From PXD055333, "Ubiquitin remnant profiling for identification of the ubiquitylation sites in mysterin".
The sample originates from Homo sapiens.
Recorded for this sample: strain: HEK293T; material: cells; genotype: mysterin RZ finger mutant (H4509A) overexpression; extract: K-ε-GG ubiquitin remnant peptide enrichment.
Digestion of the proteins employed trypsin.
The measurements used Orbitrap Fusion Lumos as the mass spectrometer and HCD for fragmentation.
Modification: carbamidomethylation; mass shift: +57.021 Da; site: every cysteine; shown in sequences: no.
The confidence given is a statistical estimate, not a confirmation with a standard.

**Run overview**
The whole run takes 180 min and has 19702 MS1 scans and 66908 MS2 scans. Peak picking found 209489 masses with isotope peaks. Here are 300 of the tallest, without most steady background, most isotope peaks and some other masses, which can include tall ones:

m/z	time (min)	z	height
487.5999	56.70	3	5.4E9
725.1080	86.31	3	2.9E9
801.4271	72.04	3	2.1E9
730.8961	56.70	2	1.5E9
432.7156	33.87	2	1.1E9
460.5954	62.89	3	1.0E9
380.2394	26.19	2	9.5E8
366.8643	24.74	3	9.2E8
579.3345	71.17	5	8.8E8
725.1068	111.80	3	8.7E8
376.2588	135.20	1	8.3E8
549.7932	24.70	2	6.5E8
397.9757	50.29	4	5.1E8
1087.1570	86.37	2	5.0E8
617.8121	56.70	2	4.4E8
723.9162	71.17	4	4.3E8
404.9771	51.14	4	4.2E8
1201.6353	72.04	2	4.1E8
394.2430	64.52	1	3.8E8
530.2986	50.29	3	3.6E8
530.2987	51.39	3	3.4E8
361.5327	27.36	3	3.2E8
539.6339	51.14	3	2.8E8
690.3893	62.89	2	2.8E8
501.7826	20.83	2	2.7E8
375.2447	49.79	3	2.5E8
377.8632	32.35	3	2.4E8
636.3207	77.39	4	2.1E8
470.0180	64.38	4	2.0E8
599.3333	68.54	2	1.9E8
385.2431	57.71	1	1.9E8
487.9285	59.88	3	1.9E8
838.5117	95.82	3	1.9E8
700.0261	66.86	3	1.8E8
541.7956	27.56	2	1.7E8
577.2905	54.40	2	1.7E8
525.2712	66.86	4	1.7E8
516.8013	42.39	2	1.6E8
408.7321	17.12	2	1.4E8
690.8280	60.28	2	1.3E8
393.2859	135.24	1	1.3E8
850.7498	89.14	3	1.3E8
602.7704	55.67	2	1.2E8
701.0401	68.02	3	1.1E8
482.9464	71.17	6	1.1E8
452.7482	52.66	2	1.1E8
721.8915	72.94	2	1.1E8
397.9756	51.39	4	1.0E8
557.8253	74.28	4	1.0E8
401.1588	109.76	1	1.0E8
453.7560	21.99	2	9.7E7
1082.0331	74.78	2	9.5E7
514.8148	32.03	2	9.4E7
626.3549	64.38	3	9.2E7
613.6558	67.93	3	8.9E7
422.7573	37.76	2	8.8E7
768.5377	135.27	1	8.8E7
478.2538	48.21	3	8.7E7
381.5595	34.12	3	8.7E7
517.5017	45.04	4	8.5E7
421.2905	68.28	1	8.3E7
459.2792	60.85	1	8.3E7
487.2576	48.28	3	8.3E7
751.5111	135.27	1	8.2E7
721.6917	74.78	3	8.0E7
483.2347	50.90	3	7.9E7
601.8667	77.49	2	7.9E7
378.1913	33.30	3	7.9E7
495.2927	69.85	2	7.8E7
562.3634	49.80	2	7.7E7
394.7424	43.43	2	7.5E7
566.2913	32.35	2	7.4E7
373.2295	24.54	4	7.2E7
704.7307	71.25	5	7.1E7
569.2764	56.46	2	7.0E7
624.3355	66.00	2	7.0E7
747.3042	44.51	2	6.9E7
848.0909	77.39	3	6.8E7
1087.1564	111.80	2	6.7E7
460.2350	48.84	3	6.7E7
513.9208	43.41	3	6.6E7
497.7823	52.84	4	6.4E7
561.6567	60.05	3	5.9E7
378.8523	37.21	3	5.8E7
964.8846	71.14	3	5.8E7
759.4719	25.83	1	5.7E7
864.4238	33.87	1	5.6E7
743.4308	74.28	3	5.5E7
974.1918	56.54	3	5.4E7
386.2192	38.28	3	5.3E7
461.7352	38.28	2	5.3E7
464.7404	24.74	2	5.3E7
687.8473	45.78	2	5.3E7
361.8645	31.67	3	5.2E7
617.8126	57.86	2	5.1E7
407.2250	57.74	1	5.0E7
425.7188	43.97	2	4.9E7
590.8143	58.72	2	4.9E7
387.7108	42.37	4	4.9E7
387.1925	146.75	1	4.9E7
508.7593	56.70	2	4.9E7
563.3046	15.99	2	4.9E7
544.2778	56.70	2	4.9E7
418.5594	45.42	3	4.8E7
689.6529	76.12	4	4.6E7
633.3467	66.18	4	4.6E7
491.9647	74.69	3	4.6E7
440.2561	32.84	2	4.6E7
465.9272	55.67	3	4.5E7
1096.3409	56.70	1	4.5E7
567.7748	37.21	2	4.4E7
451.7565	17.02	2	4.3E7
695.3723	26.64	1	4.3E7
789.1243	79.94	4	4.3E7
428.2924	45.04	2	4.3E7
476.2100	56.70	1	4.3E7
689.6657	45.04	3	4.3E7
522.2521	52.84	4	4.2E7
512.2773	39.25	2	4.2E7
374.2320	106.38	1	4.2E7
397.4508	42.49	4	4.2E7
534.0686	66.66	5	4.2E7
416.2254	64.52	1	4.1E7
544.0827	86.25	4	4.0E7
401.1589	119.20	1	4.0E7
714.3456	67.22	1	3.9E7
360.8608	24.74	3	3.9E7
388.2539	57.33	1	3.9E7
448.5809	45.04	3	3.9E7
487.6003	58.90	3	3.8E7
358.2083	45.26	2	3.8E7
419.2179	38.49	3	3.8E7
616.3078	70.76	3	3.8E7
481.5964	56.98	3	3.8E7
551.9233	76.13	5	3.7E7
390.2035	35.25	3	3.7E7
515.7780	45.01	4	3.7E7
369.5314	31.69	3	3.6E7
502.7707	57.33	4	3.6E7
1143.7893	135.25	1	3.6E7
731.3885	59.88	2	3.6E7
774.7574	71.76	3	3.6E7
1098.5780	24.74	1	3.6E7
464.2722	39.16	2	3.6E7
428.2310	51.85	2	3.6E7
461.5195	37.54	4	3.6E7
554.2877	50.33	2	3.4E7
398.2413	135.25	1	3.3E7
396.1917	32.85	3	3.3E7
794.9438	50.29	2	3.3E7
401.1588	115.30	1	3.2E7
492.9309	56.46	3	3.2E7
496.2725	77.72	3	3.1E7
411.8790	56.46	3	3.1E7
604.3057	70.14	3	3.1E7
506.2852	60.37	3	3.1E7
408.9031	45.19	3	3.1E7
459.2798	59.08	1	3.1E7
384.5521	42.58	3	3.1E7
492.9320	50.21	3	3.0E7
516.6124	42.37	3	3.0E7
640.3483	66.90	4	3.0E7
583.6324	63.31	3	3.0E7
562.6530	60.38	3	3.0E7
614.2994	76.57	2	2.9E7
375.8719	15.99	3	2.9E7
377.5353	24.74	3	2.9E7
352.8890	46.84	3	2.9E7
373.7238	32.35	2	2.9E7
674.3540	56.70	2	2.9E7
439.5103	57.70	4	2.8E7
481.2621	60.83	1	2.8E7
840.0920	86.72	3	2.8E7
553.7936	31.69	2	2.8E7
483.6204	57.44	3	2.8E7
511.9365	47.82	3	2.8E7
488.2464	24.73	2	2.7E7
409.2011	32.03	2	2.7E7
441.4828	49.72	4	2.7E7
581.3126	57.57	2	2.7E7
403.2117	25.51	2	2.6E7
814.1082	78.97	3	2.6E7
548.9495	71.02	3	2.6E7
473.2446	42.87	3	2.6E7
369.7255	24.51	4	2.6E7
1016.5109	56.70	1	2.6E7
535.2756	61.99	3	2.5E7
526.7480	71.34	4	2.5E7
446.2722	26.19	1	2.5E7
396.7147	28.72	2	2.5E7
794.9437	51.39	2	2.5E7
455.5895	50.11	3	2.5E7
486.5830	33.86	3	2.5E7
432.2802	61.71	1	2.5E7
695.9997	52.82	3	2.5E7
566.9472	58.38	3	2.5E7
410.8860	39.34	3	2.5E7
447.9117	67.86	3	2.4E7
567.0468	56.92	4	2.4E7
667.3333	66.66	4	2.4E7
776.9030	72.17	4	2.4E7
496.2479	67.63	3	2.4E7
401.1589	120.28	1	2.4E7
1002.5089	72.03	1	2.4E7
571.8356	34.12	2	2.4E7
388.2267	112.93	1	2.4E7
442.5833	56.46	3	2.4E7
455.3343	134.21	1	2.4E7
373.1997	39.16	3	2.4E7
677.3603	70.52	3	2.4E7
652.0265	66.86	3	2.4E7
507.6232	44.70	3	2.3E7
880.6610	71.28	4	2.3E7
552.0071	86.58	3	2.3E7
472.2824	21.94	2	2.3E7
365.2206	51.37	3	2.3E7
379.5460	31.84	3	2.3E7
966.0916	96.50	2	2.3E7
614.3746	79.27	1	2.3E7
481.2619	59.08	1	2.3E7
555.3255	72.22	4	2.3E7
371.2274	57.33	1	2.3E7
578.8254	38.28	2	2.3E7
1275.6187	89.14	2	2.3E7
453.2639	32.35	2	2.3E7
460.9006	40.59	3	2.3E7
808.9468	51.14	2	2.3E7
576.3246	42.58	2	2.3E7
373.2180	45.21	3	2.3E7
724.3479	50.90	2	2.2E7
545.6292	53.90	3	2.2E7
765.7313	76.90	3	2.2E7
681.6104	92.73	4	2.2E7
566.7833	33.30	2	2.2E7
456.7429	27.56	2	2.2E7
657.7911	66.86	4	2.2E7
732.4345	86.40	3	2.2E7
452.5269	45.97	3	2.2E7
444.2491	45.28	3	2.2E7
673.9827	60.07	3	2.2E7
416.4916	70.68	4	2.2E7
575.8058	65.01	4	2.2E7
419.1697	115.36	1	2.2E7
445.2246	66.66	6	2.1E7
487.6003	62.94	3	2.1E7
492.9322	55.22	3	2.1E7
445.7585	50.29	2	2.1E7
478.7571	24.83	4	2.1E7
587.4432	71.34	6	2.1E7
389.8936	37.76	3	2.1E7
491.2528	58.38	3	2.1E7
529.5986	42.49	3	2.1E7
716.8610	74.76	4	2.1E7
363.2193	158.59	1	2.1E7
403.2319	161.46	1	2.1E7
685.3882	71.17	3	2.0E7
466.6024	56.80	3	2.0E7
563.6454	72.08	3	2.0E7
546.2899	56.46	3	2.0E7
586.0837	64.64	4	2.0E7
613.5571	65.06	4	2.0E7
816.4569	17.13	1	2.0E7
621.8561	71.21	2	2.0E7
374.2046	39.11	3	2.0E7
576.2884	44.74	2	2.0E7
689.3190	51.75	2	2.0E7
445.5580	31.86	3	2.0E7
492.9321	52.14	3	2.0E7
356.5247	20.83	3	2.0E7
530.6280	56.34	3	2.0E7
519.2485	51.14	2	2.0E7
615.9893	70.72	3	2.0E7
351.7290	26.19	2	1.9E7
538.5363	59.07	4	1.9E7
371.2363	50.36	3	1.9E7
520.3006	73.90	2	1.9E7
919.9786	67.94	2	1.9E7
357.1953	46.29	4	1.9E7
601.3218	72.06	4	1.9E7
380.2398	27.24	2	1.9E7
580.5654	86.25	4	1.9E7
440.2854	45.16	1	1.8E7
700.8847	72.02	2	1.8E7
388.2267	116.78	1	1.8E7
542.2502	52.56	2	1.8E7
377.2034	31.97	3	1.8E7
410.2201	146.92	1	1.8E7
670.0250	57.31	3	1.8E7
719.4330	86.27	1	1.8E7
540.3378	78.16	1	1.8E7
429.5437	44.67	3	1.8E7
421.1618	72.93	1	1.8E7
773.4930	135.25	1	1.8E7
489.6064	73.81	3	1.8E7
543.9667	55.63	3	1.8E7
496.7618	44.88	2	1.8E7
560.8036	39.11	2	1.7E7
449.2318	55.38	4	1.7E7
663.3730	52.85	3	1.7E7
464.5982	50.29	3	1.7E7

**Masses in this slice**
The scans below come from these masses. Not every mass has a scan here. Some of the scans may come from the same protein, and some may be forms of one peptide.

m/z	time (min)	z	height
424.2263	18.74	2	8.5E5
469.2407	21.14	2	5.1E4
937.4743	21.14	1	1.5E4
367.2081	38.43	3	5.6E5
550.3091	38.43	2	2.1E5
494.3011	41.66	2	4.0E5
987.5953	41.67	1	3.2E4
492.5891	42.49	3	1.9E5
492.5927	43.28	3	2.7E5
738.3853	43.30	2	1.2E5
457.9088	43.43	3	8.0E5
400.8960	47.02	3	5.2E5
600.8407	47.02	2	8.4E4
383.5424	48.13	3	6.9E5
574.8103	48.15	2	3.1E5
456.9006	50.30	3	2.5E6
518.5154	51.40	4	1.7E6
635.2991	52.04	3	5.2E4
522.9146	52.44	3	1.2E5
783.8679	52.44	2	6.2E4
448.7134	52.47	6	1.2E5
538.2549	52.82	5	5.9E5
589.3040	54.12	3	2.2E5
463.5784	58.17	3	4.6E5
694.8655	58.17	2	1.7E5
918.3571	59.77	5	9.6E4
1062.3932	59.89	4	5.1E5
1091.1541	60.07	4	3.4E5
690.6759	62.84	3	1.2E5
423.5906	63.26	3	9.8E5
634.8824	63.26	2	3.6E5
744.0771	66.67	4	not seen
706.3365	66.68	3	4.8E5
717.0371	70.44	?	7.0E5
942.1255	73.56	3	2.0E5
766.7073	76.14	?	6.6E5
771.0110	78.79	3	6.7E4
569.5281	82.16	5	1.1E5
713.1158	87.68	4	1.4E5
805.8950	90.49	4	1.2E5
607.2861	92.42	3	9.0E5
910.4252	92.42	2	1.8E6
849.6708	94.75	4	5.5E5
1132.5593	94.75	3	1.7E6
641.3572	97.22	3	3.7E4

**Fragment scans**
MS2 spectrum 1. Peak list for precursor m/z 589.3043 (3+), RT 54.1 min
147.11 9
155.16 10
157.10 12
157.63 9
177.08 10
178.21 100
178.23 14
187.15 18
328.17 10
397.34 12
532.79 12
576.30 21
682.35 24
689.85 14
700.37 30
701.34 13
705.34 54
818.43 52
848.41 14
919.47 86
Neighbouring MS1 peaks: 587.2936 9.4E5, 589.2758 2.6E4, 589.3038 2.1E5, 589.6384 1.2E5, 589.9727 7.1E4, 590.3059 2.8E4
Candidate peptides:
1. LK[GG]ENTFTIENESVK (prob. 90%)
From: Elongator complex protein 2 (ELP2, Q6IA86)
Fragment assignments: y1 = 147.11 | y5 = 576.30 | b5 = 700.37 | y6 = 705.34 | y7 = 818.43 | y8 = 919.47

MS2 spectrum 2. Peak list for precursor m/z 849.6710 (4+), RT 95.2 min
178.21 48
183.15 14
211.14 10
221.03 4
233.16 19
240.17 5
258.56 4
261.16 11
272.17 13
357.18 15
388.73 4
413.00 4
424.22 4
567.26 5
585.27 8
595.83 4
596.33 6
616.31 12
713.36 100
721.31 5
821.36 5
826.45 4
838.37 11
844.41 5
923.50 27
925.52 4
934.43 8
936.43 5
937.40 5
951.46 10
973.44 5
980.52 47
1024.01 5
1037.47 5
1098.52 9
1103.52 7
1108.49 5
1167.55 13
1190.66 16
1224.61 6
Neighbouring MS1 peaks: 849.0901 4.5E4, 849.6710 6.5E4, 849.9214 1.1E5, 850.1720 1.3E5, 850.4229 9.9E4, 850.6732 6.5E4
Candidate peptides:
1. FIYGNQDLFATSQSK[GG]EFDPLGPLPPGWEK (prob. 90%)
From: E3 ubiquitin-protein ligase Itchy homolog (ITCH, Q96J02)
Fragment assignments: int. PL-28 = 183.15 | int. PL = 211.14 | a2 = 233.16 | b2 = 261.16 | y6(2+) = 357.18 | b3 = 424.22 | int. PPGWE = 567.26 | y11(2+) = 595.83 | y11(2+) M+1 = 596.33 | y5 = 616.31 | y6 = 713.36 | y7 = 826.45 | b7 = 838.37 | y8 = 923.50 | b8-17 = 934.43 | b8 = 951.46 | y9 = 980.52 | b9 = 1098.52 | b18(2+) = 1103.52 | y11 = 1190.66

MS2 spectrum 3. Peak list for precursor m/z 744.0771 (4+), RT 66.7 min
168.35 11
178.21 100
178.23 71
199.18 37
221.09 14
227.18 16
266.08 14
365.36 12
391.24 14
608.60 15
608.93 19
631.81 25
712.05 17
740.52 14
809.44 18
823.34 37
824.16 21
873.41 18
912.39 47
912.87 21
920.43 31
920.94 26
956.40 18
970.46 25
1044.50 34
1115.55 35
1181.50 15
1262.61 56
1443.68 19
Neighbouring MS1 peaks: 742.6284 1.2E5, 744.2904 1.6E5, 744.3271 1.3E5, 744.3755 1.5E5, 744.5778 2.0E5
Candidate peptides:
1. YGISGEK[GG]DVSPDLSCADEISECYHK (prob. 60%)
From: Chloride channel CLIC-like protein 1 (CLCC1, Q96S66), if the peptide is right
Fragment assignments: b2 = 221.09 | y15(3+) = 608.60 | y6 = 823.34 | y15(2+) = 912.39

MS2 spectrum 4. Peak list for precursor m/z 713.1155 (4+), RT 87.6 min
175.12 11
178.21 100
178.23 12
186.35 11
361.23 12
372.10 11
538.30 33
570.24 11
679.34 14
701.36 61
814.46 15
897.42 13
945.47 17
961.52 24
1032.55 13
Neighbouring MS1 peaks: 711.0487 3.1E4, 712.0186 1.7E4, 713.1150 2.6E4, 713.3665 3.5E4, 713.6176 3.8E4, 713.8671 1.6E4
Candidate peptides:
1. ELHNQLFEHQK[GG]EGIAFLYSLYR (prob. 90%)
From: DNA excision repair protein ERCC-6-like (ERCC6L, Q2NKX8)
Fragment assignments: y1 = 175.12 | y4 = 538.30 | b16(3+) = 679.34 | y5 = 701.36 | y6 = 814.46 | y7 = 961.52 | y8 = 1032.55

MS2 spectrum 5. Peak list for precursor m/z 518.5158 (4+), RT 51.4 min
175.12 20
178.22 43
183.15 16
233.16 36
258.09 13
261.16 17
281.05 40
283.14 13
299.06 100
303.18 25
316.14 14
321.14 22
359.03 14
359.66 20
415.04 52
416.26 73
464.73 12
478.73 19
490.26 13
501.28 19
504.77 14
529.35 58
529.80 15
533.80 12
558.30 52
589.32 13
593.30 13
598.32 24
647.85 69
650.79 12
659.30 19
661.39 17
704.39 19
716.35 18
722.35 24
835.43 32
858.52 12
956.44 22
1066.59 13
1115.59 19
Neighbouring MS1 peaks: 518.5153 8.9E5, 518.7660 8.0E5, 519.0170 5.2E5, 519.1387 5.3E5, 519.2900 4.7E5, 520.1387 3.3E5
Candidate peptides:
1. HDDKYSPLPCSK[GG]IIQR (prob. 90%)
From: Phospholipase A and acyltransferase 3 (PLAAT3, P53816)
Fragment assignments: y1 = 175.12 | y2 = 303.18 | b5-18(2+) = 321.14 | y3 = 416.26 | b8(2+) = 478.73 | y4 = 529.35 | y8(2+) = 558.30 | y6 = 858.52 | b8 = 956.44 | y8 = 1115.59

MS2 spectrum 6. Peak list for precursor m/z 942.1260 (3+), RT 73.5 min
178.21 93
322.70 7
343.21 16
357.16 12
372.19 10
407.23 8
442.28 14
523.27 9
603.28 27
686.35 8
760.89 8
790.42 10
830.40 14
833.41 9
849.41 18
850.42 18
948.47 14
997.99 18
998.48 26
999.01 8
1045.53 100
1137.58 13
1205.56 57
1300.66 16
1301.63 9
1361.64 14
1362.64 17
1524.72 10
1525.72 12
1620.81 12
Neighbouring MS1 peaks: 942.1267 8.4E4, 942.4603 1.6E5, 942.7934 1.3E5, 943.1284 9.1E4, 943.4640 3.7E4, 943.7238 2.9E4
Candidate peptides:
1. AGATASK[GG]EPPLYYGVCPVYEDVPAR (prob. 99%)
From: Ankyrin repeat and LEM domain-containing protein 2 (ANKLE2, Q86XL3)
Fragment assignments: y3 = 343.21 | int. VCP = 357.16 | b5 = 372.19 | y4 = 442.28 | y9(2+) = 523.27 | y10(2+) = 603.28 | y6 = 686.35 | b14(2+) = 760.89 | b8 = 830.40 | y7 = 849.41 | y7 M+1 = 850.42 | y8 = 948.47 | y17(2+) = 997.99 | y9 = 1045.53 | b11 = 1137.58 | y10 = 1205.56 | b12 = 1300.66 | y12 = 1361.64 | y12 M+1 = 1362.64 | y13 = 1524.72 | y13 M+1 = 1525.72

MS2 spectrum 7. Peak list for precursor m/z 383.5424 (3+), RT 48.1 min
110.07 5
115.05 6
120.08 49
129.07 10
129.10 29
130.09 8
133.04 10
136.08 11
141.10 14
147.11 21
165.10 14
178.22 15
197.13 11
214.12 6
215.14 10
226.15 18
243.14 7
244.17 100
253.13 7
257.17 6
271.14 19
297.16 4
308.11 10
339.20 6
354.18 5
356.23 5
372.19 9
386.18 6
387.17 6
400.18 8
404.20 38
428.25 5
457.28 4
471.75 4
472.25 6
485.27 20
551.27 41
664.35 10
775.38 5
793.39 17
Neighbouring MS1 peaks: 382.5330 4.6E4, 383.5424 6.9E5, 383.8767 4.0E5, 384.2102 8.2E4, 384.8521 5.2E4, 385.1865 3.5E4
Candidate peptides:
1. IK[GG]EIFCPK (prob. 99%)
From: DNA (cytosine-5)-methyltransferase 1 (DNMT1, P26358)
Fragment assignments: imm(F) = 120.08 | y1-18 = 129.10 | y1-17 = 130.09 | imm(C(cam)) = 133.04 | y1 = 147.11 | y2-18 = 226.15 | b3(2+) = 243.14 | y2 = 244.17 | int. FC = 308.11 | b2-17 = 339.20 | int. K[GG]E-18 = 354.18 | b2 = 356.23 | int. K[GG]E = 372.19 | y3-18 = 386.18 | y3-17 = 387.17 | y3 = 404.20 | a3 = 457.28 | b3 = 485.27 | y4 = 551.27 | y5 = 664.35 | y6-18 = 775.38 | y6 = 793.39

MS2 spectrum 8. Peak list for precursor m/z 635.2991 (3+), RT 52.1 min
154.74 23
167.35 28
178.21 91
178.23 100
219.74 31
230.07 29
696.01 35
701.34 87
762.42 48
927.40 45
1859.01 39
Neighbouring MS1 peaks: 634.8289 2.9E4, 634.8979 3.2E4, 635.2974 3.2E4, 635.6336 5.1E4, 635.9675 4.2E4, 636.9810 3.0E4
Candidate peptides:
1. K[GG]EPVDEDLYPEHYR (prob. 60%)
From: DNA (cytosine-5)-methyltransferase 1 (DNMT1, P26358), if the peptide is right
Fragment assignments: y5 = 701.34 | b7 = 927.40

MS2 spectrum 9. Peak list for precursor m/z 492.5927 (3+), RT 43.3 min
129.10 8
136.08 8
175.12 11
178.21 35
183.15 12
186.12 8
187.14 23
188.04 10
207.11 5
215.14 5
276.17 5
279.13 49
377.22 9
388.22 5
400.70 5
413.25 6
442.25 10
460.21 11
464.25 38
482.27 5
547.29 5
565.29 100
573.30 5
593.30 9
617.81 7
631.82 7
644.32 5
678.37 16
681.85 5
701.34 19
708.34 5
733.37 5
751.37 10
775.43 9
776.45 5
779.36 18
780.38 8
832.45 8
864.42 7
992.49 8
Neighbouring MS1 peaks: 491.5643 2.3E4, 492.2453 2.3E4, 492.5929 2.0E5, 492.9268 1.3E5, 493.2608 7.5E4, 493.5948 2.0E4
Candidate peptides:
1. AGLK[GG]CGPITSTTR (prob. 99%)
From: Ankyrin repeat and LEM domain-containing protein 2 (ANKLE2, Q86XL3)
Fragment assignments: y1 = 175.12 | int. IT-28 = 187.14 | int. IT = 215.14 | y2 = 276.17 | y3 = 377.22 | y7(2+) = 388.22 | y4 = 464.25 | y5-18 = 547.29 | y5 = 565.29 | y10(2+) = 617.81 | b5 = 644.32 | y6 = 678.37 | b6 = 701.34 | y7 = 775.43 | b7-18 = 780.38 | y8 = 832.45 | y9 = 992.49

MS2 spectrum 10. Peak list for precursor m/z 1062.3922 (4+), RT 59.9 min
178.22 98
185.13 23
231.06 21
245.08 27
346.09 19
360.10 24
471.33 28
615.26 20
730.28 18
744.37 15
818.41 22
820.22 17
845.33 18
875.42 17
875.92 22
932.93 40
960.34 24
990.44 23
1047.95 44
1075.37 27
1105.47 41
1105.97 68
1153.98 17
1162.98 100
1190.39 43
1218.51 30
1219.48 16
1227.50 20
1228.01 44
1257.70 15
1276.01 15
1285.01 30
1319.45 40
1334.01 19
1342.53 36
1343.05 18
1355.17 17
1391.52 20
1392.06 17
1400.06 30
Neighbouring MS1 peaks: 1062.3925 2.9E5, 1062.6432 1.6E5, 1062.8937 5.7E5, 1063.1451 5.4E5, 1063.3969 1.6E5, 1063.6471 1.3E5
Candidate peptides:
1. LAADEDDDDDDEEDDDEDDDDDDFDDEEAEEKAPVKK (prob. 99%)
From: Nucleophosmin (NPM1, P06748)
Fragment assignments: b2 = 185.13 | int. DD = 231.06 | int. DE = 245.08 | int. DDD = 346.09 | int. DED = 360.10 | y4 = 471.33 | b6 = 615.26 | y13(2+) = 744.37 | y15(2+) = 875.42 | y15(2+) M+1 = 875.92 | y16(2+) = 932.93 | b9 = 960.34 | y17(2+) = 990.44 | y18(2+) = 1047.95 | b10 = 1075.37 | y19(2+) = 1105.47 | y19(2+) M+1 = 1105.97 | y20-18(2+) = 1153.98 | y20(2+) = 1162.98 | b11 = 1190.39 | y21-18(2+) = 1218.51 | y21(2+) = 1227.50 | y21(2+) M+1 = 1228.01 | y22-18(2+) = 1276.01 | y22(2+) = 1285.01 | b12 = 1319.45 | y23-17(2+) = 1334.01 | y23(2+) = 1342.53 | y24-17(2+) = 1391.52 | y24(2+) = 1400.06

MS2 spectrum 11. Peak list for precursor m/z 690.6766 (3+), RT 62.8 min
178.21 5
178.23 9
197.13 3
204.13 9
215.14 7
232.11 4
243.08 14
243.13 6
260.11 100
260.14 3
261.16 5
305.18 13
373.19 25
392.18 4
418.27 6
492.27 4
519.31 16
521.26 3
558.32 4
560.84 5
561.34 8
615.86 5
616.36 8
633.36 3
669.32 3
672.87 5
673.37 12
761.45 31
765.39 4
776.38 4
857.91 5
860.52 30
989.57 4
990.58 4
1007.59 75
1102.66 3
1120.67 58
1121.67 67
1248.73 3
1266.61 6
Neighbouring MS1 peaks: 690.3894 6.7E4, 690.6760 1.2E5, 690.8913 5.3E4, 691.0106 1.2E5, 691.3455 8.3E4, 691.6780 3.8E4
Candidate peptides:
1. ELLYDVAGSDKYQVNNK[GG] (prob. 80%)
2. ELLYDVAGSDK[GG]YQVNNK (prob. 10%)
From: Phospholipase A and acyltransferase 3 (PLAAT3, P53816)
Fragment assignments for the first candidate: a2 = 215.14 | b2 = 243.13 | y1 = 261.16 | y11(2+) = 669.32 | y13(2+) = 776.38 | y14(2+) = 857.91 | y10 = 1266.61

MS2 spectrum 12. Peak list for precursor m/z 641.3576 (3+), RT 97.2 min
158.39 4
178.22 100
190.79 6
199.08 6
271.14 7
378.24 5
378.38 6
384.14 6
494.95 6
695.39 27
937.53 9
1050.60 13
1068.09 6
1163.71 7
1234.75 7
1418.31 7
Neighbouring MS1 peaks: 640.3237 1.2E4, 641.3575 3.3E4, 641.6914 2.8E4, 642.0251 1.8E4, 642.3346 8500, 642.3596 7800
Candidate peptides:
1. ISENLMAIIK[GG]PYFLR (prob. 90%)
From: DNA excision repair protein ERCC-6-like (ERCC6L, Q2NKX8)
Fragment assignments: y5 = 695.39 | y6 = 937.53 | y7 = 1050.60 | y8 = 1163.71 | y9 = 1234.75

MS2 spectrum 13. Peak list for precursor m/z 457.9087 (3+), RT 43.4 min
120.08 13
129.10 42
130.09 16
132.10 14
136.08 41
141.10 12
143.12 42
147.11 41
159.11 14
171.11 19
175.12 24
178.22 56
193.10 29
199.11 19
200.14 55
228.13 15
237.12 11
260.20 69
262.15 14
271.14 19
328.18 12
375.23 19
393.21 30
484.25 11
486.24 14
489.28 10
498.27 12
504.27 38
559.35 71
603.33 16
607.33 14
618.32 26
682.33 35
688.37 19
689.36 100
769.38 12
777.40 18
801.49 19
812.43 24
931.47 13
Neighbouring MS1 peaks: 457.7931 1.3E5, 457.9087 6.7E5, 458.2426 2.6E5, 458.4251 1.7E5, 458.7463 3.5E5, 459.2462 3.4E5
Candidate peptides:
1. TPK[GG]GPSSVEDIK (prob. 99%)
From: Nucleophosmin (NPM1, P06748)
Fragment assignments: y1-18 = 129.10 | y1-17 = 130.09 | y1 = 147.11 | a2 = 171.11 | b2 = 199.11 | y2 = 260.20 | y3 = 375.23 | int. K[GG]GPS = 484.25 | b4 = 498.27 | y4 = 504.27 | y5 = 603.33 | b7 = 769.38 | y7 = 777.40 | y9 = 931.47

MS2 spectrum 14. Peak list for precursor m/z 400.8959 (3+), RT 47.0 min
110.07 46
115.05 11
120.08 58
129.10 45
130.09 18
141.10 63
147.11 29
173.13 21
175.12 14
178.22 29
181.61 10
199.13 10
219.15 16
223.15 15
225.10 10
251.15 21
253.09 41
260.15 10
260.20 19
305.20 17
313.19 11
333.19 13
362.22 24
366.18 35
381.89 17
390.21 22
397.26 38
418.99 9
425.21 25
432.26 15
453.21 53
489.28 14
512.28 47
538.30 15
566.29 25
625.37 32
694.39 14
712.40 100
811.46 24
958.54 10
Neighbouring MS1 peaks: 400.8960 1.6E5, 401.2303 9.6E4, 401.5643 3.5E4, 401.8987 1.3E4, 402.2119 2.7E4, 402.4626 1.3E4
Candidate peptides:
1. K[GG]FVSLDHIK (prob. 99%)
From: DNA excision repair protein ERCC-6-like (ERCC6L, Q2NKX8)
Fragment assignments: imm(H) = 110.07 | imm(F) = 120.08 | y1-18 = 129.10 | y1-17 = 130.09 | y1 = 147.11 | y3(2+) = 199.13 | int. HI-28 = 223.15 | int. DH-28 = 225.10 | int. HI = 251.15 | int. DH = 253.09 | y2 = 260.20 | y5(2+) = 313.19 | a2 = 362.22 | int. LDH = 366.18 | b2 = 390.21 | y3 = 397.26 | int. SLDH = 453.21 | b3 = 489.28 | y4 = 512.28 | y5 = 625.37 | y6-18 = 694.39 | y6 = 712.40 | y7 = 811.46

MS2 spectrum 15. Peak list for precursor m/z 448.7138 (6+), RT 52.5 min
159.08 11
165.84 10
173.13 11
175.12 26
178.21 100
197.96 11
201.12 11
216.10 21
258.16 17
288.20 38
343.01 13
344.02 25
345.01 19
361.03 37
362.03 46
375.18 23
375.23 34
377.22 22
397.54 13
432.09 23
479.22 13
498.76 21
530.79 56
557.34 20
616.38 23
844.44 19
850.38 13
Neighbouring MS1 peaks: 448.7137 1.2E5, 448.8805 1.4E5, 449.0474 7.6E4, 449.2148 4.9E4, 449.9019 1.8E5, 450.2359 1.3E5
Candidate peptides:
1. ADK[GG]DYHFKVDNDENEHQLSLR (prob. 55%)
2. ADKDYHFK[GG]VDNDENEHQLSLR (prob. 35%)
From: Nucleophosmin (NPM1, P06748)
Fragment assignments for the first candidate: a2 = 159.08 | y1 = 175.12 | y2 = 288.20 | y3 = 375.23 | y6(2+) = 377.22 | y8(2+) = 498.76 | y5 = 616.38

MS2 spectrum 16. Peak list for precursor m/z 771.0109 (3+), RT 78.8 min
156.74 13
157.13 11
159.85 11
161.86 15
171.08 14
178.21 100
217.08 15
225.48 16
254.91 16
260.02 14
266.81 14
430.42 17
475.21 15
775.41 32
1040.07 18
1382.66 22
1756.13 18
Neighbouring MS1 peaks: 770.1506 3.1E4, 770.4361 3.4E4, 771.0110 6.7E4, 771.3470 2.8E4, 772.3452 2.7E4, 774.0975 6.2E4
Candidate peptides:
1. TDGDYYTLDDMFVSK[GG]AAER (prob. 60%)
From: CWF19-like protein 2 (CWF19L2, Q2TBE0), if the peptide is right
Fragment assignments: b2 = 217.08 | y6 = 775.41

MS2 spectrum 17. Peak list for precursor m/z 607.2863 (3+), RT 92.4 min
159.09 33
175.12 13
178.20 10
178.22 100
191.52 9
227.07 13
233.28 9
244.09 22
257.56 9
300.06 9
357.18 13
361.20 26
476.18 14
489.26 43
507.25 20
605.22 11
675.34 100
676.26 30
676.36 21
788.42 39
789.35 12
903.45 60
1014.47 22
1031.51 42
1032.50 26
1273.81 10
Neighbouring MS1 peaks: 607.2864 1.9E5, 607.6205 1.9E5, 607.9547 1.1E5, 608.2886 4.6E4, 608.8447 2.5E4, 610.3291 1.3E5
Candidate peptides:
1. MTDQEAIQDLWQWR (prob. 99%)
From: Nucleophosmin (NPM1, P06748)
Fragment assignments: imm(W) = 159.09 | y1 = 175.12 | int. DQ = 244.09 | int. IQD = 357.18 | y2 = 361.20 | b4 = 476.18 | y3 = 489.26 | y7-18(2+) = 507.25 | b5 = 605.22 | y4 = 675.34 | b6 = 676.26 | y5 = 788.42 | b7 = 789.35 | y6 = 903.45 | y7-17 = 1014.47 | y7 = 1031.51

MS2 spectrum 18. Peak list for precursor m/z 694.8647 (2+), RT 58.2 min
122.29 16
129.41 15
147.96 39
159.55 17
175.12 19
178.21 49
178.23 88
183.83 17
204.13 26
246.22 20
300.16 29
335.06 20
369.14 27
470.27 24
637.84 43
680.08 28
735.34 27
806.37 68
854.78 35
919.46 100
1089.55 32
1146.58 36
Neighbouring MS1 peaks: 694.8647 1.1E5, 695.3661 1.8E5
Candidate peptides:
1. K[GG]GGILADDMGLGK (prob. 99%)
From: DNA excision repair protein ERCC-6-like (ERCC6L, Q2NKX8)
Fragment assignments: y2 = 204.13 | b2 = 300.16 | b4 = 470.27 | y7 = 735.34 | y8 = 806.37 | y9 = 919.46 | y11 = 1089.55 | y12 = 1146.58

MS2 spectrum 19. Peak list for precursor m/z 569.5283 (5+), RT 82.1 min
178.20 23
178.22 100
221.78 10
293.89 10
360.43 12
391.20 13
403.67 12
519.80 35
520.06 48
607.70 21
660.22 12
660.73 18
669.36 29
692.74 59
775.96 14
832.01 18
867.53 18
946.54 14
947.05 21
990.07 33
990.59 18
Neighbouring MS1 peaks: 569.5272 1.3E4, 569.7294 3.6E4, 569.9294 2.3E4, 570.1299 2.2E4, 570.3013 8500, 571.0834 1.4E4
Candidate peptides:
1. QAQIEVVPSASALIIKALK[GG]EPPRDR (prob. 50%)
2. QAQIEVVPSASALIIK[GG]ALKEPPRDR (prob. 40%)
From: Large ribosomal subunit protein uL11 (RPL12, P30050)
Fragment assignments for the first candidate: y15(3+) = 607.70 | b6 = 669.36 | y18(3+) = 692.74 | y13(2+) = 832.01 | y14(2+) = 867.53

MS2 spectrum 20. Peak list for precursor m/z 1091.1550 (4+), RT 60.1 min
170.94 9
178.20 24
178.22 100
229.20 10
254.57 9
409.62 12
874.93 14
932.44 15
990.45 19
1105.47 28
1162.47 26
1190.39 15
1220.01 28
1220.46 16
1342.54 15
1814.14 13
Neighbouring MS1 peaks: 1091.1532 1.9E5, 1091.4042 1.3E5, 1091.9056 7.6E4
Candidate peptides:
1. LAADEDDDDDDEEDDDEDDDDDDFDDEEAEEKAPVK[GG]K isolated at M+1 (prob. 30%)
2. LAADEDDDDDDEEDDDEDDDDDDFDDEEAEEK[GG]APVKK isolated at M+1 (prob. 15%)
3. LAADEDDDDDDEEDDDEDDDDDDFDDEEAEEKAPVKK[GG] isolated at M+1 (prob. 15%)
From: Nucleophosmin (NPM1, P06748), if the peptide is right
Fragment assignments for the first candidate: y14(2+) = 874.93 | y15(2+) = 932.44 | y19(2+) = 1162.47 | b11 = 1190.39 | y20(2+) = 1220.01

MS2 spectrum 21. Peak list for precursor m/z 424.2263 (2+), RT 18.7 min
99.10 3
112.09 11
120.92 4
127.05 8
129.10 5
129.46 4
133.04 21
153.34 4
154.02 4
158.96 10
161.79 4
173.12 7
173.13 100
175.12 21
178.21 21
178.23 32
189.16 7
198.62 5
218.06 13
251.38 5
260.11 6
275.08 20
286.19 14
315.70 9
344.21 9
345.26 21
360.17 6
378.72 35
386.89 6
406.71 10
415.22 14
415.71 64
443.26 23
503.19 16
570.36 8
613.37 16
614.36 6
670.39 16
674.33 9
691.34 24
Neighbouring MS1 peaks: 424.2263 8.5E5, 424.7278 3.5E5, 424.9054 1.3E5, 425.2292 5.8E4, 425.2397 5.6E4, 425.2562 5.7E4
Candidate peptides: unknown

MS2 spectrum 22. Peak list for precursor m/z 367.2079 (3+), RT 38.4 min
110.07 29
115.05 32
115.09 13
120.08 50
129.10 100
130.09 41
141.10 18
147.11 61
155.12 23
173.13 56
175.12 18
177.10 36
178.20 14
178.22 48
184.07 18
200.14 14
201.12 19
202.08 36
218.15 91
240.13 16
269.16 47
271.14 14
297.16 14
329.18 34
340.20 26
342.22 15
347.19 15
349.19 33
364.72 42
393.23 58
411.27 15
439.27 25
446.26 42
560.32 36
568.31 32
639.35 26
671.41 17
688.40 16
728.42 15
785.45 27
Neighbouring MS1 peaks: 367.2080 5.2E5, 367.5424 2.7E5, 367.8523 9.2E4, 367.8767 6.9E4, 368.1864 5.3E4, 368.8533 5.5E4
Candidate peptides:
1. GGSLPK[GG]VEAK (prob. 99%)
From: Nucleophosmin (NPM1, P06748)
Fragment assignments: b2 = 115.05 | y1-18 = 129.10 | y1-17 = 130.09 | y1 = 147.11 | b3-18 = 184.07 | y2-18 = 200.14 | y2-17 = 201.12 | b3 = 202.08 | y2 = 218.15 | b4-18 = 297.16 | y3-18 = 329.18 | y3 = 347.19 | y6(2+) = 393.23 | int. PK[GG]V = 439.27 | y4 = 446.26 | int. PK[GG]VE = 568.31 | int. PK[GG]VEA = 639.35 | y5 = 688.40 | y6 = 785.45

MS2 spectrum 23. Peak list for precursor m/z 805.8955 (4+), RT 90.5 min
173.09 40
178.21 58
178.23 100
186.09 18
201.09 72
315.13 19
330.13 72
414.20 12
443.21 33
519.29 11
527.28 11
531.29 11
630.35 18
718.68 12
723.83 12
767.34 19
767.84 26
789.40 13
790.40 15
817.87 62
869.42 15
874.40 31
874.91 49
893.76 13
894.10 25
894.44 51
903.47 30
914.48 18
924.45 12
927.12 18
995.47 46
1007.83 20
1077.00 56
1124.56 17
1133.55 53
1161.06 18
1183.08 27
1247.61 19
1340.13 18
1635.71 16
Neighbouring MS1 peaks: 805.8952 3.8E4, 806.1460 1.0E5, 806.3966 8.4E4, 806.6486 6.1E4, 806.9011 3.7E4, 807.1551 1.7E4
Candidate peptides:
1. AEELVGQEVLYK[GG]LTSENCEHFVNELR (prob. 99%)
From: Phospholipase A and acyltransferase 3 (PLAAT3, P53816)
Fragment assignments: a2 = 173.09 | int. GQ = 186.09 | b2 = 201.09 | int. GQE = 315.13 | b3 = 330.13 | int. VGQE = 414.20 | b4 = 443.21 | int. LYK[GG] = 519.29 | y4 = 531.29 | y5 = 630.35 | y11(2+) = 723.83 | y12(2+) = 767.34 | y12(2+) M+1 = 767.84 | y13(2+) = 817.87 | y14(2+) = 874.40 | y14(2+) M+1 = 874.91 | y21(3+) = 893.76 | y21(3+) M+1 = 894.10 | y21(3+) M+2 = 894.44 | y7 = 914.48 | y15(2+) = 995.47 | y16(2+) = 1077.00 | y17-18(2+) = 1124.56 | y17(2+) = 1133.55 | y18(2+) = 1183.08 | y19(2+) = 1247.61 | y21(2+) = 1340.13

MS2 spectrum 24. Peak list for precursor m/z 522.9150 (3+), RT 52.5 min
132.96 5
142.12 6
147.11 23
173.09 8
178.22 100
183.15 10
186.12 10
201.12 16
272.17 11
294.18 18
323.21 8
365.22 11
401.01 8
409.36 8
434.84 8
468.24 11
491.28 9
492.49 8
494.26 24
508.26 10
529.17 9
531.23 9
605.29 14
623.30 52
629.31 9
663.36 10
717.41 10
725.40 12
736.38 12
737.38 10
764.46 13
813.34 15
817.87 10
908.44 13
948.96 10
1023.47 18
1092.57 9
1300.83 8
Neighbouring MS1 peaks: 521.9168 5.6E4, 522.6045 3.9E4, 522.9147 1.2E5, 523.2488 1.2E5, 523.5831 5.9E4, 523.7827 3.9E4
Candidate peptides:
1. EATK[GG]N[Deamidated]GDLEEAFK (prob. 90%)
From: DNA excision repair protein ERCC-6-like (ERCC6L, Q2NKX8)
Fragment assignments: y1 = 147.11 | a2 = 173.09 | y2 = 294.18 | y3 = 365.22 | y4 = 494.26 | y5-18 = 605.29 | y5 = 623.30 | y6 = 736.38 | b7-18 = 813.34 | y8 = 908.44 | y9 = 1023.47

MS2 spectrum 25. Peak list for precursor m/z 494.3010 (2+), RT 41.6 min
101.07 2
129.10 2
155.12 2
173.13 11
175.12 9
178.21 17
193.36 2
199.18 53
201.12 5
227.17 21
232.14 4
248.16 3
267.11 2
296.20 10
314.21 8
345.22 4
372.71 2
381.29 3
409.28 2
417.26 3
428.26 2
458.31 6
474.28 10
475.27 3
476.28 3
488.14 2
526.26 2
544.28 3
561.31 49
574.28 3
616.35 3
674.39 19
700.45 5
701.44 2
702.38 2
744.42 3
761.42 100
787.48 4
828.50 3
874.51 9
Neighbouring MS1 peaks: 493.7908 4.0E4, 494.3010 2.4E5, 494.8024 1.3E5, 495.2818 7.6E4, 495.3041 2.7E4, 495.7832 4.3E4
Candidate peptides:
1. LLSISGK[GG]R (prob. 99%)
From: Nucleophosmin (NPM1, P06748)
Fragment assignments: int. LS-28 = 173.13 | y1 = 175.12 | a2 = 199.18 | int. LS = 201.12 | b2 = 227.17 | b3-18 = 296.20 | b3 = 314.21 | b4-18 = 409.28 | y2 = 417.26 | y3 = 474.28 | y4-17 = 544.28 | y4 = 561.31 | y5 = 674.39 | y6 = 761.42 | y7 = 874.51

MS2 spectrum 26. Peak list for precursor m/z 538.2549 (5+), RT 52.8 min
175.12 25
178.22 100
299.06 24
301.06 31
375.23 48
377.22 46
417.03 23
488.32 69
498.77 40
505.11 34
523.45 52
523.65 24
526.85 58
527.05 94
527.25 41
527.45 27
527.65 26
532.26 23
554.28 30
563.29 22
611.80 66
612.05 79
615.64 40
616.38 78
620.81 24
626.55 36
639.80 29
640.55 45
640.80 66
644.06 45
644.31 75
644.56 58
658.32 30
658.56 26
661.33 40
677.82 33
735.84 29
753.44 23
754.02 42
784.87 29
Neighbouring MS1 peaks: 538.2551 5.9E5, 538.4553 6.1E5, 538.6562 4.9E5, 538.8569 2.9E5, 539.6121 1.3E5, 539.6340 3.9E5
Candidate peptides:
1. ADK[GG]DYHFKVDNDENEHQLSLR (prob. 70%)
2. ADKDYHFK[GG]VDNDENEHQLSLR (prob. 25%)
From: Nucleophosmin (NPM1, P06748)
Fragment assignments for the first candidate: y1 = 175.12 | y3 = 375.23 | y6(2+) = 377.22 | y4 = 488.32 | y8(2+) = 498.77 | y9-18(2+) = 554.28 | y9(2+) = 563.29 | y10-18(2+) = 611.80 | y5 = 616.38 | y10(2+) = 620.81 | b10-18(2+) = 658.32 | y11(2+) = 677.82 | y6 = 753.44 | y13(2+) = 784.87

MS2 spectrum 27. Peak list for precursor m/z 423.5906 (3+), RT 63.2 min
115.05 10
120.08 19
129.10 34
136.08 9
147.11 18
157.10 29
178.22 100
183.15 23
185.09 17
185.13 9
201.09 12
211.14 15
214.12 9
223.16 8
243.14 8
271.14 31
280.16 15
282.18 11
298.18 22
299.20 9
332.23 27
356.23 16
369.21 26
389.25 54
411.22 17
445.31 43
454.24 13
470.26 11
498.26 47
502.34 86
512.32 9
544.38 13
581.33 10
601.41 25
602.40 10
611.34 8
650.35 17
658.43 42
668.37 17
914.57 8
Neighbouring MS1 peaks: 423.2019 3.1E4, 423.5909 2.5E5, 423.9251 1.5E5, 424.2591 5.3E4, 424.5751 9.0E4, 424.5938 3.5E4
Candidate peptides:
1. SPLAELGVLK[GG]K (prob. 98%)
From: DNA excision repair protein ERCC-6-like (ERCC6L, Q2NKX8)
Fragment assignments: y1-18 = 129.10 | y1 = 147.11 | a2 = 157.10 | int. PL-28 = 183.15 | b2 = 185.09 | int. LA = 185.13 | int. AE = 201.09 | int. PL = 211.14 | b3-18 = 280.16 | int. PLA = 282.18 | b3 = 298.18 | int. LK[GG] = 356.23 | b4 = 369.21 | y2 = 389.25 | int. PLAE = 411.22 | a5 = 470.26 | b5 = 498.26 | y3 = 502.34 | int. GVLK[GG] = 512.32 | int. PLAELG = 581.33 | y4 = 601.41 | b6 = 611.34 | b7-18 = 650.35 | y5 = 658.43 | b7 = 668.37

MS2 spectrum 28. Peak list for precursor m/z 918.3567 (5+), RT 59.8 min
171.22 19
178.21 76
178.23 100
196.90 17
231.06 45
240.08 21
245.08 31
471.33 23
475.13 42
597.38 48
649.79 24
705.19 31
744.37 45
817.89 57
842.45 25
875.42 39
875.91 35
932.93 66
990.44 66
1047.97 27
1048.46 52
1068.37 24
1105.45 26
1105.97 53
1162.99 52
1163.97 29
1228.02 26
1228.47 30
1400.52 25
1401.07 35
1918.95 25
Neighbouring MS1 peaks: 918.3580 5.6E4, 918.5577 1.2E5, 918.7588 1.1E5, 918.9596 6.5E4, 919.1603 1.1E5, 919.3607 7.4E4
Relative to scan 10, the neutral mass is about 341.21 Da heavier. The peaks in common include that scan's y4, y13(2+), y15(2+), y16(2+), y17(2+), y18(2+), y19(2+) and y20(2+).
Candidate peptides:
1. VK[GG]LAADEDDDDDDEEDDDEDDDDDDFDDEEAEEKAPVKK (prob. 90%)
From: Nucleophosmin (NPM1, P06748)
Fragment assignments: y4 = 471.33 | int. DEDD = 475.13 | b5 = 597.38 | y13(2+) = 744.37 | y14(2+) = 817.89 | y15(2+) = 875.42 | y16(2+) = 932.93 | y17(2+) = 990.44 | y18(2+) = 1047.97 | y19(2+) = 1105.45 | y20(2+) = 1162.99

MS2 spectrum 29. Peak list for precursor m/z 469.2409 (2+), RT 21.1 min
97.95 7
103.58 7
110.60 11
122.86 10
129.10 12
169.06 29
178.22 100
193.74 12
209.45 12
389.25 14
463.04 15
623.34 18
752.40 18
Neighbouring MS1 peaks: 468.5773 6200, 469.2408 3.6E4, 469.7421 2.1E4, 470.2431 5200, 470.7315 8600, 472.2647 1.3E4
Candidate peptides:
1. GQESFK[GG]K (prob. 95%)
From: Nucleophosmin (NPM1, P06748)
Fragment assignments: y1-18 = 129.10 | b2-17 = 169.06 | y2 = 389.25 | y4 = 623.34 | y5 = 752.40

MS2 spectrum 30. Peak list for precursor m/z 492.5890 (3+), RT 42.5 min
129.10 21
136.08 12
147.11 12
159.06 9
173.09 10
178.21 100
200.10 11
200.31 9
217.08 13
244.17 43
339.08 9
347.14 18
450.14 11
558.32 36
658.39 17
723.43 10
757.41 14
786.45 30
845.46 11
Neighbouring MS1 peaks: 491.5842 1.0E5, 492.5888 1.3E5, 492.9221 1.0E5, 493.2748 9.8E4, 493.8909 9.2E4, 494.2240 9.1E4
Candidate peptides:
1. M[Oxidation]QASIEK[GG]GGSLPK (prob. 90%)
From: Nucleophosmin (NPM1, P06748)
Fragment assignments: y1-18 = 129.10 | y1 = 147.11 | y2 = 244.17 | b3 = 347.14 | y6 = 558.32

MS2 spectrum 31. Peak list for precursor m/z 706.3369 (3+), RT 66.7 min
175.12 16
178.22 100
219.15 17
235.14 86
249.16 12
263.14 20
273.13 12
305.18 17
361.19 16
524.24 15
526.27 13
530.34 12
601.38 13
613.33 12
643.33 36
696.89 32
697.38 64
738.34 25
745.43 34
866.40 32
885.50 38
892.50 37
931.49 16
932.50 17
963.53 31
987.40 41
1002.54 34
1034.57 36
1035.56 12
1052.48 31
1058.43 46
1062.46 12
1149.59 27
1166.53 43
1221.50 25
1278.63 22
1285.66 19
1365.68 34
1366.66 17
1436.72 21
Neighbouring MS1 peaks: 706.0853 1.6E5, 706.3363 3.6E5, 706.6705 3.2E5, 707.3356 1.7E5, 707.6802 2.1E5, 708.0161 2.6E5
Candidate peptides:
1. YVGTMEASEDAAFNK[GG]ITR (prob. 99%)
From: Ankyrin repeat domain-containing protein 27 (ANKRD27, Q96NW4)
Fragment assignments: y1 = 175.12 | a2 = 235.14 | b2 = 263.14 | y5 = 745.43 | y6 = 892.50 | y7 = 963.53 | y8 = 1034.57 | y9 = 1149.59 | y10 = 1278.63 | y11 = 1365.68 | y12 = 1436.72
Probable co-eluting peptide: FVNWQVDGEYR/2 at m/z 706.83, with b3 = 361.19 | y4 = 524.24 | y6 = 738.34 | y7 = 866.40 | y9 = 1166.53

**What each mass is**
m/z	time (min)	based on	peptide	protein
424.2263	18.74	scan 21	no label	-
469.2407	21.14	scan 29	GQESFK[GG]K	NPM1
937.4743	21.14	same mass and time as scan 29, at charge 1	GQESFK[GG]K	NPM1
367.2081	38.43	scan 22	GGSLPK[GG]VEAK	NPM1
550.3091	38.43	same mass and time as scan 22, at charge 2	GGSLPK[GG]VEAK	NPM1
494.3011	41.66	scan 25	LLSISGK[GG]R	NPM1
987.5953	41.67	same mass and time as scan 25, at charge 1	LLSISGK[GG]R	NPM1
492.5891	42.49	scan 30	M[Oxidation]QASIEK[GG]GGSLPK	NPM1
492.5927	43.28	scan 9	AGLK[GG]CGPITSTTR	ANKLE2
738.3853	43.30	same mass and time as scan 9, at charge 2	AGLK[GG]CGPITSTTR	ANKLE2
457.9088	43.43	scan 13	TPK[GG]GPSSVEDIK	NPM1
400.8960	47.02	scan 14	K[GG]FVSLDHIK	ERCC6L
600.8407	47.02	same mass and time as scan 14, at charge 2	K[GG]FVSLDHIK	ERCC6L
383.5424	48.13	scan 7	IK[GG]EIFCPK	DNMT1
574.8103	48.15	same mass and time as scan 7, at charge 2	IK[GG]EIFCPK	DNMT1
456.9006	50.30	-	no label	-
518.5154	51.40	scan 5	HDDKYSPLPCSK[GG]IIQR	PLAAT3
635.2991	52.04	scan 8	K[GG]EPVDEDLYPEHYR (uncertain)	DNMT1, if the peptide is right
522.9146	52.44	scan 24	EATK[GG]N[Deamidated]GDLEEAFK	ERCC6L
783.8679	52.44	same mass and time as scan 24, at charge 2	EATK[GG]N[Deamidated]GDLEEAFK	ERCC6L
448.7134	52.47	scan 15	ADK[GG]DYHFKVDNDENEHQLSLR (site uncertain)	NPM1
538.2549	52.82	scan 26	ADK[GG]DYHFKVDNDENEHQLSLR (site uncertain)	NPM1
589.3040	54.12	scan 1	LK[GG]ENTFTIENESVK	ELP2
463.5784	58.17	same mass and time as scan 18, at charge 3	K[GG]GGILADDMGLGK	ERCC6L
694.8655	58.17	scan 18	K[GG]GGILADDMGLGK	ERCC6L
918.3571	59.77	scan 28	VK[GG]LAADEDDDDDDEEDDDEDDDDDDFDDEEAEEKAPVKK	NPM1
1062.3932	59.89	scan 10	LAADEDDDDDDEEDDDEDDDDDDFDDEEAEEKAPVKK	NPM1
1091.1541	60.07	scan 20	LAADEDDDDDDEEDDDEDDDDDDFDDEEAEEKAPVK[GG]K isolated at M+1 (only a guess)	NPM1, if the peptide is right
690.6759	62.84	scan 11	ELLYDVAGSDKYQVNNK[GG] (site uncertain)	PLAAT3
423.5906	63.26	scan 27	SPLAELGVLK[GG]K	ERCC6L
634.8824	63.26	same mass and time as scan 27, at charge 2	SPLAELGVLK[GG]K	ERCC6L
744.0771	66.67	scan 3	YGISGEK[GG]DVSPDLSCADEISECYHK (uncertain)	CLCC1, if the peptide is right
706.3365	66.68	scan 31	YVGTMEASEDAAFNK[GG]ITR	ANKRD27
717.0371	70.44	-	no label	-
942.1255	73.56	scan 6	AGATASK[GG]EPPLYYGVCPVYEDVPAR	ANKLE2
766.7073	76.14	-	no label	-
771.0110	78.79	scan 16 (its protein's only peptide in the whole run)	TDGDYYTLDDMFVSK[GG]AAER (uncertain)	CWF19L2, if the peptide is right (rests on one peptide)
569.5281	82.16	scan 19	QAQIEVVPSASALIIKALK[GG]EPPRDR (site uncertain)	RPL12
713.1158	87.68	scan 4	ELHNQLFEHQK[GG]EGIAFLYSLYR	ERCC6L
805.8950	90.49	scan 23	AEELVGQEVLYK[GG]LTSENCEHFVNELR	PLAAT3
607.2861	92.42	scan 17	MTDQEAIQDLWQWR	NPM1
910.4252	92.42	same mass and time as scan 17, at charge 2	MTDQEAIQDLWQWR	NPM1
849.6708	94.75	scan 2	FIYGNQDLFATSQSK[GG]EFDPLGPLPPGWEK	ITCH
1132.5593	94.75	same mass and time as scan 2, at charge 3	FIYGNQDLFATSQSK[GG]EFDPLGPLPPGWEK	ITCH
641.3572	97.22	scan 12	ISENLMAIIK[GG]PYFLR	ERCC6L

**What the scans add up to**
- Scans 4, 12, 14, 18, 24 and 27: 6 peptides of DNA excision repair protein ERCC-6-like (ERCC6L, Q2NKX8). These scans cover residues 30-42, 91-112, 116-128, 313-327, 383-391 and 399-409 of its 1250 residues.
- Scans 5, 11 and 23: 3 peptides of Phospholipase A and acyltransferase 3 (PLAAT3, P53816). These scans cover residues 63-121 of its 162 residues.
- Scans 6 and 9: 2 peptides of Ankyrin repeat and LEM domain-containing protein 2 (ANKLE2, Q86XL3). These scans cover residues 87-99 and 188-212 of its 938 residues.
- Scans 10, 13, 15, 17, 22, 25, 26, 28, 29 and 30: 9 peptides of Nucleophosmin (NPM1, P06748). These scans cover residues 25-45, 135-142, 156-194, 224-230, 237-248, 251-267 and 278-291 of its 294 residues. Scan 20 may belong here too.